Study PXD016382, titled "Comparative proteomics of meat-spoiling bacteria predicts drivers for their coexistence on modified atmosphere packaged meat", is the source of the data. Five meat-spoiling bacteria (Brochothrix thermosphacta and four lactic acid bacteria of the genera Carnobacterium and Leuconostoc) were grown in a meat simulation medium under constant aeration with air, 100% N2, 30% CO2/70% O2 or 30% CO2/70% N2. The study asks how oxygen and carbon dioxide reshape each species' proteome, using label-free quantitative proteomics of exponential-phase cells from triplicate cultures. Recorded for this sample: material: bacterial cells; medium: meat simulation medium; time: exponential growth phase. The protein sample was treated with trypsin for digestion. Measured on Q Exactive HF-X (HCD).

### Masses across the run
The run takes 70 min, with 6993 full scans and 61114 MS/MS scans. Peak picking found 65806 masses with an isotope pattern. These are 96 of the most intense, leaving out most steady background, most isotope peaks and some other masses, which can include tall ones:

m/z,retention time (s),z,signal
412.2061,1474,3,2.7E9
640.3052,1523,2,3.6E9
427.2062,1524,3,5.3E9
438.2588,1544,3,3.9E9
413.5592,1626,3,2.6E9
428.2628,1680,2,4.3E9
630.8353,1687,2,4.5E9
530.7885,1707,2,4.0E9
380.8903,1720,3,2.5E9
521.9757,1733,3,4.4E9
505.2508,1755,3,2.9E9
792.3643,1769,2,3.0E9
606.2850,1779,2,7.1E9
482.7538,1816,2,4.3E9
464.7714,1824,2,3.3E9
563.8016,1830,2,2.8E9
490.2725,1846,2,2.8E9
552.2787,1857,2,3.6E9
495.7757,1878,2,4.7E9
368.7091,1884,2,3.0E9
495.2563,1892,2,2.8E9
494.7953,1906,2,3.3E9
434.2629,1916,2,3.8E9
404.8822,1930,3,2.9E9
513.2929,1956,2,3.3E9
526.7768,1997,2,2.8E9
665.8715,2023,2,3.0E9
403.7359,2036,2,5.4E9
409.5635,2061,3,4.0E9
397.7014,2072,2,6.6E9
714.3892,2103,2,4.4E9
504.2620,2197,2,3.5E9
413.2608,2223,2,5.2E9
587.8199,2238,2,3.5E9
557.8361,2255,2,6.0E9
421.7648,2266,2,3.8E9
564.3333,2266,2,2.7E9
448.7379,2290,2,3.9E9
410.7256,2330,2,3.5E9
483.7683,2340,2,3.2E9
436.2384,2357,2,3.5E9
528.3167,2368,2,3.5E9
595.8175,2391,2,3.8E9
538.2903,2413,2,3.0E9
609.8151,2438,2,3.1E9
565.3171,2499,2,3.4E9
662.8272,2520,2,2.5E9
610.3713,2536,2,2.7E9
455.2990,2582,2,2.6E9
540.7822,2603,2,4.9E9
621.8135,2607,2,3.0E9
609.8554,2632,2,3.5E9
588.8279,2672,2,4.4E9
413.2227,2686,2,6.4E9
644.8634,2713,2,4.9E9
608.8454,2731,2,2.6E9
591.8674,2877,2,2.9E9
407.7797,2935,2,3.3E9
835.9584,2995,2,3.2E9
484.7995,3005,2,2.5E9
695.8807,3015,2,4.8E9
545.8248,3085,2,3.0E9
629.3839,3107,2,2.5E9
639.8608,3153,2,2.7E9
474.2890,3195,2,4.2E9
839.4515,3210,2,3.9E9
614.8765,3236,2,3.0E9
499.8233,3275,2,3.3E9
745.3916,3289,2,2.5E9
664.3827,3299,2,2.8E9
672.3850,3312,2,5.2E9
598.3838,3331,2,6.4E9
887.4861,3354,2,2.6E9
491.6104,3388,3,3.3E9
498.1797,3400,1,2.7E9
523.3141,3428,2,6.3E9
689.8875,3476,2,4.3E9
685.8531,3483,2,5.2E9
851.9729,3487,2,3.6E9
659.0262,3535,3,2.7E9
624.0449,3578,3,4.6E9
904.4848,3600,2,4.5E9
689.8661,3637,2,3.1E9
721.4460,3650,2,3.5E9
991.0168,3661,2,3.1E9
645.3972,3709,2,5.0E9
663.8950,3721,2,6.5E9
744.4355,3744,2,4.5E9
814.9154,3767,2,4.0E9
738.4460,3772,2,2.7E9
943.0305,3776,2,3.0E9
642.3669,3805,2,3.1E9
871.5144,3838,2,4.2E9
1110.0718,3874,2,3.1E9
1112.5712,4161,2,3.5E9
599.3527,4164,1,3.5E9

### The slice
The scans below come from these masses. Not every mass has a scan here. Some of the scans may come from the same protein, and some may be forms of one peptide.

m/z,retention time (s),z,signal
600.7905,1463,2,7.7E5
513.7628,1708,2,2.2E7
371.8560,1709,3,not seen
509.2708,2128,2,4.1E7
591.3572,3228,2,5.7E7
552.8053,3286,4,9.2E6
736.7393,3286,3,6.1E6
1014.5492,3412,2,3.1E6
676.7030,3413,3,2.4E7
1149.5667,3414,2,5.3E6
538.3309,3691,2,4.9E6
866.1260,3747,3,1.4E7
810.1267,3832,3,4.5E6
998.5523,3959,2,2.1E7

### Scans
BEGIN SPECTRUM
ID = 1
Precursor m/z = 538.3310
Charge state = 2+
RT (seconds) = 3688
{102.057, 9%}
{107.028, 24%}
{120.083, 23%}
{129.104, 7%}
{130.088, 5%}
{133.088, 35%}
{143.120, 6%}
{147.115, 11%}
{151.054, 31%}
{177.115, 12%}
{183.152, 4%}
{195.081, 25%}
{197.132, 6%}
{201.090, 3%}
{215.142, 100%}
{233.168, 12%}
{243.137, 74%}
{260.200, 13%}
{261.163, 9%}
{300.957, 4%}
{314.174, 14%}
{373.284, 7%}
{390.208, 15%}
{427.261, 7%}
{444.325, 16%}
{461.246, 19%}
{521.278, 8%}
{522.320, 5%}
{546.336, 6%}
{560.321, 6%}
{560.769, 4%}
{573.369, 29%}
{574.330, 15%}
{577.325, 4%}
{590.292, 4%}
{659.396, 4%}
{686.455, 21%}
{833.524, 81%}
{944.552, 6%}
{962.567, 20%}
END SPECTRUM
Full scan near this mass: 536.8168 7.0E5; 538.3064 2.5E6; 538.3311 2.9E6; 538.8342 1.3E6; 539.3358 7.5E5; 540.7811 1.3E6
Peak annotations: {"147.115": "y1", "260.200": "y2", "373.284": "y3", "444.325": "y4", "573.369": "y5", "686.455": "y6", "833.524": "y7", "962.567": "y8", "243.137": "b2", "390.208": "b3", "129.104": "y1-H2O", "130.088": "y1-NH3", "944.552": "y8-H2O", "215.142": "a2", "201.090": "internal EA", "233.168": "internal FI-CO", "261.163": "internal FI", "314.174": "internal IEA", "427.261": "internal IEAL", "461.246": "internal FIEA", "102.057": "E immonium", "120.083": "F immonium"}
Peptide call: LEFIEALLK
Confidence in the match: confident

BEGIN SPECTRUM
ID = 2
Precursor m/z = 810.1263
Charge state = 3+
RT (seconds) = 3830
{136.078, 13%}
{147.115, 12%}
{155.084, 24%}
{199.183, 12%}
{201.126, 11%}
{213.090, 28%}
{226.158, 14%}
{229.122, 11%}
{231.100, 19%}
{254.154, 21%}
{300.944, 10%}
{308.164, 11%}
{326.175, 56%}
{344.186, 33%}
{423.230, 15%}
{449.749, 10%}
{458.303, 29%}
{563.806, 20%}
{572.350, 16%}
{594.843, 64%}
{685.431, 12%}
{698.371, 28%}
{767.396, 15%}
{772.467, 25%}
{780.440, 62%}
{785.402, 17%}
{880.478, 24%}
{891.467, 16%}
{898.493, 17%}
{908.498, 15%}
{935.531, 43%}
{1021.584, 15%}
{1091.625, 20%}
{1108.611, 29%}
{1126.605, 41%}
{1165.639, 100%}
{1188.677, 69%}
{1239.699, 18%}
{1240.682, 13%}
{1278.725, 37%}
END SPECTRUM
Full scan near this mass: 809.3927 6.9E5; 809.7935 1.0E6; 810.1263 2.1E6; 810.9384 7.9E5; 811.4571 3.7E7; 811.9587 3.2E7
Peak annotations: {"147.115": "y1", "458.303": "y4", "572.350": "y5", "685.431": "y6", "772.467": "y7", "935.531": "y8", "1091.625": "y10", "1188.677": "y11", "594.843": "y11²⁺", "698.371": "b6", "785.402": "b7", "898.493": "b8", "449.749": "b8²⁺", "1126.605": "b10", "563.806": "b10²⁺", "1239.699": "b11", "767.396": "b7-H2O", "880.478": "b8-H2O", "155.084": "internal PG", "201.126": "internal SI", "229.122": "internal ID", "254.154": "internal PGV", "326.175": "internal DLP", "136.078": "Y immonium"}
Peptide call: INHSFVSIIDLPGVYSLNPLTK via the M+1 peak
Confidence in the match: confident

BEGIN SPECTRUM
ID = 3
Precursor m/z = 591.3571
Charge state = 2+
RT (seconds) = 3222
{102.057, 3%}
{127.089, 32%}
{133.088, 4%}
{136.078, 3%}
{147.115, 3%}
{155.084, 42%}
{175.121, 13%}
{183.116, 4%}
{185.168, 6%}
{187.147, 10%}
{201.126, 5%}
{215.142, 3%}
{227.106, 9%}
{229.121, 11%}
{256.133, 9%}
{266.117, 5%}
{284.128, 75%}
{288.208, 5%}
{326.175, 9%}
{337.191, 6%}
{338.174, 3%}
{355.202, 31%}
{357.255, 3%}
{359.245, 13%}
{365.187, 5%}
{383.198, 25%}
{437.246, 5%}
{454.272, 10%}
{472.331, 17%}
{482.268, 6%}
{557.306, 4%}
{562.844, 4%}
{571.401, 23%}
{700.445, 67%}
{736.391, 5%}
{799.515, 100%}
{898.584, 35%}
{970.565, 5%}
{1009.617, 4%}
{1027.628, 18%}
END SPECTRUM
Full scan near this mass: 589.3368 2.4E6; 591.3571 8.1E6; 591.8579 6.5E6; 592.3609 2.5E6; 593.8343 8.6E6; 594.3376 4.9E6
Peak annotations: {"175.121": "y1", "288.208": "y2", "359.245": "y3", "472.331": "y4", "571.401": "y5", "700.445": "y6", "799.515": "y7", "898.584": "y8", "1027.628": "y9", "562.844": "y10²⁺", "155.084": "b2", "284.128": "b3", "383.198": "b4", "482.268": "b5", "1009.617": "y9-H2O", "266.117": "b3-H2O", "365.187": "b4-H2O", "127.089": "a2", "256.133": "a3", "355.202": "a4", "454.272": "a5", "201.126": "internal EV-CO", "227.106": "internal PE", "229.121": "internal EV", "326.175": "internal PEV", "102.057": "E immonium"}
Peptide call: GPEVVEVLAIR
Confidence in the match: confident

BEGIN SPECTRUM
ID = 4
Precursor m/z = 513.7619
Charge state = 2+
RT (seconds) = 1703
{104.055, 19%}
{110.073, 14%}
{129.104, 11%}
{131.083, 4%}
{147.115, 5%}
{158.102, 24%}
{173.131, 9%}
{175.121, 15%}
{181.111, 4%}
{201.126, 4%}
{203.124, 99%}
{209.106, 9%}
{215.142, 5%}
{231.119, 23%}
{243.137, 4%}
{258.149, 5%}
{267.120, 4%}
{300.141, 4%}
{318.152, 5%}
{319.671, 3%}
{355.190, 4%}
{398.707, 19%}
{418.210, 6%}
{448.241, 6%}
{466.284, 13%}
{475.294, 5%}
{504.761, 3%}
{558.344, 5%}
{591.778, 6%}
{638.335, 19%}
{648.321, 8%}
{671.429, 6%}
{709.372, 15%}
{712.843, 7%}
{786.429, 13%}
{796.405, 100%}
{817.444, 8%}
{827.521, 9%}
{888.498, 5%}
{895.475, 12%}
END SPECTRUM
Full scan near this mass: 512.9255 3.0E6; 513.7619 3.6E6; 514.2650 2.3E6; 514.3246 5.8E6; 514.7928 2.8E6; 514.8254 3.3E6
Peak annotations: {"175.121": "y1", "466.284": "y3", "638.335": "y5", "319.671": "y5²⁺", "709.372": "y6", "355.190": "y6²⁺", "796.405": "y7", "398.707": "y7²⁺", "895.475": "y8", "448.241": "y8²⁺", "231.119": "b2", "318.152": "b3", "300.141": "b3-H2O", "203.124": "a2", "504.761": "precursor-H2O²⁺", "258.149": "internal VSA", "104.055": "M immonium"}
Peptide call: MVSAGDYKR
Confidence in the match: confident

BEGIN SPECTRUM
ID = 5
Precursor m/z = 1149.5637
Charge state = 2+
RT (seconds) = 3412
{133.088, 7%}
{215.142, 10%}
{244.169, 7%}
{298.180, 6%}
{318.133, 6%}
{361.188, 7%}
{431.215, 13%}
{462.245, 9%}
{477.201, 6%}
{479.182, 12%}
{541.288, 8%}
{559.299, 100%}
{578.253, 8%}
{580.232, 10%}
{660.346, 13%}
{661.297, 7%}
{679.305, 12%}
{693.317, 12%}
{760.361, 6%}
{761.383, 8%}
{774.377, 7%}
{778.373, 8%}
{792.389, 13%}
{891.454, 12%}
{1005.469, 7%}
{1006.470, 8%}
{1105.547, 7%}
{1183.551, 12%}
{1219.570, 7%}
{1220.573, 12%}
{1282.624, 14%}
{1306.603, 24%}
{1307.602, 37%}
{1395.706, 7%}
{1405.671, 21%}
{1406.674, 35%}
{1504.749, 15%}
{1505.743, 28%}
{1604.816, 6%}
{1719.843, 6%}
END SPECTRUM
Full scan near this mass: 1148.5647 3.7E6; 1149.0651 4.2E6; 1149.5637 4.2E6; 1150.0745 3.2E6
Peak annotations: {"462.245": "y4", "559.299": "y5", "660.346": "y6", "1005.469": "y9", "1219.570": "y11", "1306.603": "y12", "1405.671": "y13", "1504.749": "y14", "215.142": "b2", "431.215": "b4", "693.317": "b6", "792.389": "b7", "891.454": "b8", "1406.674": "b13", "541.288": "y5-H2O", "298.180": "b3-H2O", "774.377": "b7-H2O", "318.133": "internal TTD", "477.201": "internal DFDV", "479.182": "internal TDFD", "1006.470": "y9 13C", "1220.573": "y11 13C", "1307.602": "y12 13C", "1505.743": "y14 13C"}
Peptide call: ITTDFDVVVSDVDETTPPSMK via the M+2 peak
Confidence in the match: confident

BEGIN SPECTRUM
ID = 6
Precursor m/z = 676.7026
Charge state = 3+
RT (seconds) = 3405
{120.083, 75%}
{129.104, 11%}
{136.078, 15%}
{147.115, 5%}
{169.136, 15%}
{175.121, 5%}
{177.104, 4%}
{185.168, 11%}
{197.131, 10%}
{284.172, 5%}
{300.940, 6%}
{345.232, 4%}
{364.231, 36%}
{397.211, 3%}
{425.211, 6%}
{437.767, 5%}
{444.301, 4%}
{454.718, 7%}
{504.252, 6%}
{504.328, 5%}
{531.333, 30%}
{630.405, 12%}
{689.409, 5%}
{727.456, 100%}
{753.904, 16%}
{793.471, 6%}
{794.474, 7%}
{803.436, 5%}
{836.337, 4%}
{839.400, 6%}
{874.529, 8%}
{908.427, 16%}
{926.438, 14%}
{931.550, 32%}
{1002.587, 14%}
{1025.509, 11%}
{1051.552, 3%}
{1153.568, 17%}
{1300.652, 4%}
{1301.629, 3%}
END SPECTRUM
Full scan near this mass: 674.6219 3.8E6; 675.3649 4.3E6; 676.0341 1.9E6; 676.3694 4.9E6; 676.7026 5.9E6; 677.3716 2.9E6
Peak annotations: {"175.121": "y1", "345.232": "y3", "444.301": "y4", "531.333": "y5", "630.405": "y6", "727.456": "y7", "364.231": "y7²⁺", "874.529": "y8", "437.767": "y8²⁺", "931.550": "y9", "1002.587": "y10", "839.400": "b7", "926.438": "b8", "1025.509": "b9", "1153.568": "b11", "397.211": "b4-NH3", "908.427": "b8-H2O", "454.718": "b8-H2O²⁺", "504.252": "b9-H2O²⁺", "169.136": "internal PV-CO", "197.131": "internal PV", "120.083": "F immonium", "136.078": "Y immonium"}
Peptide call: KIDGDFYSVAGFPVSVVAR via the M+1 peak
Confidence in the match: confident

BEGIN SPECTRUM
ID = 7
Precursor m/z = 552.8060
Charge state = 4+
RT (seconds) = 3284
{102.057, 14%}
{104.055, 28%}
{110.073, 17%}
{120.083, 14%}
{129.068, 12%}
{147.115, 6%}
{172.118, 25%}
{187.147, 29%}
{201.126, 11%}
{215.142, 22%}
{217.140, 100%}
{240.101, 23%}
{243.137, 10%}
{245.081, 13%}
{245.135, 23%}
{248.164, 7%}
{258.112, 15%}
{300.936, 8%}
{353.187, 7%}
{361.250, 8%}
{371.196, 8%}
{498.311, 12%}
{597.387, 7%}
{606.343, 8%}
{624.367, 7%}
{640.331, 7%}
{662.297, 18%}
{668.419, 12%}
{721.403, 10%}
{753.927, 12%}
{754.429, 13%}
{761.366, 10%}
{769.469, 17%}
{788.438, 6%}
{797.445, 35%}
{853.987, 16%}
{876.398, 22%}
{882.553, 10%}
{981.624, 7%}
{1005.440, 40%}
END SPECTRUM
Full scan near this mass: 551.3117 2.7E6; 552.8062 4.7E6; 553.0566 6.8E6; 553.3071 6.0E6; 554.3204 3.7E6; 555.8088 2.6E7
Peak annotations: {"147.115": "y1", "248.164": "y2", "361.250": "y3", "498.311": "y4", "668.419": "y6", "769.469": "y7", "882.553": "y8", "981.624": "y9", "624.367": "y11²⁺", "753.927": "y14²⁺", "797.445": "y15²⁺", "853.987": "y16²⁺", "245.135": "b2", "788.438": "y15-H2O²⁺", "217.140": "a2", "187.147": "internal LT-CO", "201.126": "internal LS", "215.142": "internal LT", "240.101": "internal EQ-H2O", "243.137": "internal LE", "258.112": "internal EQ", "353.187": "internal LEQ-H2O", "371.196": "internal LEQ", "102.057": "E immonium", "104.055": "M immonium", "110.073": "H immonium", "754.429": "y14²⁺ 13C"}
Peptide call: MLEQLSGTTHEVLTAVHLTK
Confidence in the match: confident

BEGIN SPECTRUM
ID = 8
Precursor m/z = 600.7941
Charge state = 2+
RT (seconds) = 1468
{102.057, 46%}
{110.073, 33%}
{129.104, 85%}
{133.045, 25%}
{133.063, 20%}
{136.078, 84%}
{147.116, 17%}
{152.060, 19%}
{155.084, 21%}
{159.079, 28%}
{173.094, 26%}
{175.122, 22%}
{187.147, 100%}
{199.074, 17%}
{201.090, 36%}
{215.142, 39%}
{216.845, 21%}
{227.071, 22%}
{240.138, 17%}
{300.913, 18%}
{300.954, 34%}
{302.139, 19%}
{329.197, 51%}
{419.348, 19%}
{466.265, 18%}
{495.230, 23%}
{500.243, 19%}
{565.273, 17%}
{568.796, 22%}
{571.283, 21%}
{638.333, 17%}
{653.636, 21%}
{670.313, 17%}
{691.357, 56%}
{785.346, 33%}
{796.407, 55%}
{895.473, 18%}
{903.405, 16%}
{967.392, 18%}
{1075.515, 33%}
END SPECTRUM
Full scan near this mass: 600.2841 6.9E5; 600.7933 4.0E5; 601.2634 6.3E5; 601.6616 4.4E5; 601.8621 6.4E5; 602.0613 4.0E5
Compared with scan 4, the neutral mass is about 174.06 Da heavier. The peaks in common include scan 4's y1, y5, y7 and y8.
Peak annotations: {"175.122": "y1", "638.333": "y5", "796.407": "y7", "895.473": "y8", "565.273": "y10²⁺", "159.079": "b2", "691.357": "y6-H2O", "568.796": "precursor-CH4SO²⁺", "136.078": "Y immonium"}
Peptide call: ASM(ox)VSAGDYKR
Confidence in the match: confident

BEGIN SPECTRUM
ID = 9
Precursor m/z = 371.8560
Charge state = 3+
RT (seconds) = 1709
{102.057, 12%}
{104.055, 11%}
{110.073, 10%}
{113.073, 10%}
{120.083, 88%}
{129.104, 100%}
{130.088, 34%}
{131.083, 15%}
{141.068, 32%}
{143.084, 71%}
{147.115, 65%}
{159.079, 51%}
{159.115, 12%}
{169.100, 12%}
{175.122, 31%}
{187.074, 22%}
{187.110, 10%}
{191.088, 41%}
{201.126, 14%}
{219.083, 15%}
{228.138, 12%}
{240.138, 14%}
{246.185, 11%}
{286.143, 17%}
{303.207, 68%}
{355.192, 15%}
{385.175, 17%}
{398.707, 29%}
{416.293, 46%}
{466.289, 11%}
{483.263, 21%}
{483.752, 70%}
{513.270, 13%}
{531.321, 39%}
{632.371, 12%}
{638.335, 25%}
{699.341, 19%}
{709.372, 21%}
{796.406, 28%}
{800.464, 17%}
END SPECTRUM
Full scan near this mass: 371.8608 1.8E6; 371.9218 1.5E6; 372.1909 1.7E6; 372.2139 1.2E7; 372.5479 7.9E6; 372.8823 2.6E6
Against scan 4, this peptide measures about 87.04 Da heavier. Recurring here: that scan's y1, y3, y5, y6, y6²⁺, y7 and y7²⁺.
Peak annotations: {"175.122": "y1", "466.289": "y3", "638.335": "y5", "709.372": "y6", "355.192": "y6²⁺", "796.406": "y7", "398.707": "y7²⁺", "219.083": "b2", "191.088": "a2", "104.055": "M immonium"}
Peptide call: SMVSAGDYKR
Confidence in the match: confident

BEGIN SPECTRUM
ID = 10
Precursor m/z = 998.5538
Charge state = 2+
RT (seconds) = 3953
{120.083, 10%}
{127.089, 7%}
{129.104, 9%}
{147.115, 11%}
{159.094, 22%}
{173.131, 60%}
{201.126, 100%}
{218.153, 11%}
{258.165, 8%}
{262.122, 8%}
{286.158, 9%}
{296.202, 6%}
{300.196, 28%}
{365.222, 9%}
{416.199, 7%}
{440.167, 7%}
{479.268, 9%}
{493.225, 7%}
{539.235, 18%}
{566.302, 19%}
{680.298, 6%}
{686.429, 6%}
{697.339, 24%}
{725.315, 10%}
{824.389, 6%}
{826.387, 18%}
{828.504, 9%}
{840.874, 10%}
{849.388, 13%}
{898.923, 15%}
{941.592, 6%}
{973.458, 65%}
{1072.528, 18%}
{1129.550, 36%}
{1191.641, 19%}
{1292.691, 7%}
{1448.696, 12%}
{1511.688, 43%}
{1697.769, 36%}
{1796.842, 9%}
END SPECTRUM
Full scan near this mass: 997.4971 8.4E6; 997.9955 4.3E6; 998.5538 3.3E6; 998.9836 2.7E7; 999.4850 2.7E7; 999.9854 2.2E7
Peak annotations: {"147.115": "y1", "1191.641": "y11", "1292.691": "y12", "201.126": "b2", "296.202": "b3-H2O", "173.131": "a2", "120.083": "F immonium"}
Peptide call: VTLFELTPAEIDAYIATK via the M+1 peak
Confidence in the match: possible

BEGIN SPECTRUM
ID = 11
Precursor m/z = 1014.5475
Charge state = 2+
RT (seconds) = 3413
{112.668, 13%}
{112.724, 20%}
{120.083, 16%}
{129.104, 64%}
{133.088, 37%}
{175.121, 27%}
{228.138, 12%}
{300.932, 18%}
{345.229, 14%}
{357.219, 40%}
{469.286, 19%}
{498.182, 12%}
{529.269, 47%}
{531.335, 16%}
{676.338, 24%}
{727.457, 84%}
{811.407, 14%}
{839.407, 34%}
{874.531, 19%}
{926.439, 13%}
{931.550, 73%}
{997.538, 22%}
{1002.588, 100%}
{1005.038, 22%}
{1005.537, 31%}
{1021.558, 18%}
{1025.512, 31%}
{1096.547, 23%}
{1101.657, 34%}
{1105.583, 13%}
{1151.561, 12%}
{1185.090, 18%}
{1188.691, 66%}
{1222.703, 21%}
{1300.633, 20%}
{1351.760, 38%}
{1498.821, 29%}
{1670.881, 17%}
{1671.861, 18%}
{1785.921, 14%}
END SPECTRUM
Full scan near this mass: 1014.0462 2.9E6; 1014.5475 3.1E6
Peak annotations: {"175.121": "y1", "345.229": "y3", "531.335": "y5", "727.457": "y7", "874.531": "y8", "931.550": "y9", "1002.588": "y10", "1101.657": "y11", "1188.691": "y12", "1351.760": "y13", "1498.821": "y14", "1670.881": "y16", "1785.921": "y17", "357.219": "b3", "529.269": "b5", "676.338": "b6", "839.407": "b7", "926.439": "b8", "1025.512": "b9", "1096.547": "b10", "1300.633": "b12", "811.407": "a7", "1005.038": "precursor-H2O²⁺", "1005.537": "precursor-NH3²⁺", "228.138": "internal VAG", "120.083": "F immonium"}
Peptide call: KIDGDFYSVAGFPVSVVAR via the M+1 peak
Confidence in the match: confident

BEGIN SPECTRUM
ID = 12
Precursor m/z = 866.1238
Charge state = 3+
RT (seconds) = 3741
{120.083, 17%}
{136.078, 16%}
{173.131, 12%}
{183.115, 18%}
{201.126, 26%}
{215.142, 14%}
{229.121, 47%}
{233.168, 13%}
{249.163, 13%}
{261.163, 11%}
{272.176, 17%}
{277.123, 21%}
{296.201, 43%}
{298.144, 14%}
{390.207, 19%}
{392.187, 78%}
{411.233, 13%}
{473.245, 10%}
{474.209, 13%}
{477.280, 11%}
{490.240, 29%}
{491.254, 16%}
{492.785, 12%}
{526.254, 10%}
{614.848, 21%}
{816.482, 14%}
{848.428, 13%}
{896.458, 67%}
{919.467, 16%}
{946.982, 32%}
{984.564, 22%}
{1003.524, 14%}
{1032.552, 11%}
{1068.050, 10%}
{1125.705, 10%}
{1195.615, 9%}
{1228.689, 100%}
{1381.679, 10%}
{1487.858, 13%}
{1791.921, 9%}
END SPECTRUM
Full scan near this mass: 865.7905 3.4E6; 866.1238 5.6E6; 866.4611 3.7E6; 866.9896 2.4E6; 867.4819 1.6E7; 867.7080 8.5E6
Peak annotations: {"490.240": "y4", "848.428": "y7", "919.467": "y8", "1032.552": "y9", "1195.615": "y10", "1381.679": "y12", "1791.921": "y16", "896.458": "y16²⁺", "946.982": "y17²⁺", "1003.524": "y18²⁺", "1068.050": "y19²⁺", "201.126": "b2", "183.115": "b2-H2O", "296.201": "b3-H2O", "173.131": "a2", "298.144": "internal PAE", "390.207": "internal LFE", "491.254": "internal TLFE", "526.254": "internal PAEID", "120.083": "F immonium", "136.078": "Y immonium"}
Peptide call: VTLFELTPAEIDAYIATKEPMDK via the M+1 peak
Confidence in the match: confident

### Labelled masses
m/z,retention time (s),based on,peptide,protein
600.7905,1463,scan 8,ASM(ox)VSAGDYKR,rpmI
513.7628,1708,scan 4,MVSAGDYKR,rpmI
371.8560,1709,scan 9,SMVSAGDYKR,rpmI
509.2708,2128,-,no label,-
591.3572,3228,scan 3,GPEVVEVLAIR,dTTP/UTP pyrophosphatase (A0A2R8A1K6)
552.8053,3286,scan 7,MLEQLSGTTHEVLTAVHLTK,dTTP/UTP pyrophosphatase (A0A2R8A1K6)
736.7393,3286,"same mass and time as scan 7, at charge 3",MLEQLSGTTHEVLTAVHLTK,dTTP/UTP pyrophosphatase (A0A2R8A1K6)
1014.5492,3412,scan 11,KIDGDFYSVAGFPVSVVAR via the M+1 peak,dTTP/UTP pyrophosphatase (A0A2R8A1K6)
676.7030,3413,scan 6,KIDGDFYSVAGFPVSVVAR via the M+1 peak,dTTP/UTP pyrophosphatase (A0A2R8A1K6)
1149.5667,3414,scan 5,ITTDFDVVVSDVDETTPPSMK via the M+2 peak,dTTP/UTP pyrophosphatase (A0A2R8A1K6)
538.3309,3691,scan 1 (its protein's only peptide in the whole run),LEFIEALLK,feoB (rests on one peptide)
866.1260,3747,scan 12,VTLFELTPAEIDAYIATKEPMDK via the M+1 peak,dTTP/UTP pyrophosphatase (A0A2R8A1K6)
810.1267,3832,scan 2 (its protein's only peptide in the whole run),INHSFVSIIDLPGVYSLNPLTK via the M+1 peak,feoB (rests on one peptide)
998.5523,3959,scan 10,VTLFELTPAEIDAYIATK via the M+1 peak (only a guess),"dTTP/UTP pyrophosphatase (A0A2R8A1K6), if the peptide is right"

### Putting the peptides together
- Scans 1 and 2: 2 peptides of Ferrous iron transport protein B (feoB, A0A7Z8CY71). These scans cover residues 42-63 and 241-249 of its 661 residues.
- Scans 3, 5, 6, 7, 11 and 12: 5 peptides of dTTP/UTP pyrophosphatase (CKN69_12430, A0A2R8A1K6). These scans cover residues 19-50, 90-109, 122-144 and 160-178 of its 184 residues. Scan 10 may belong here too.
- Scans 4, 8 and 9: 3 peptides of Large ribosomal subunit protein bL35 (rpmI, A0A2R7ZZ79). These scans cover residues 47-57 of its 66 residues.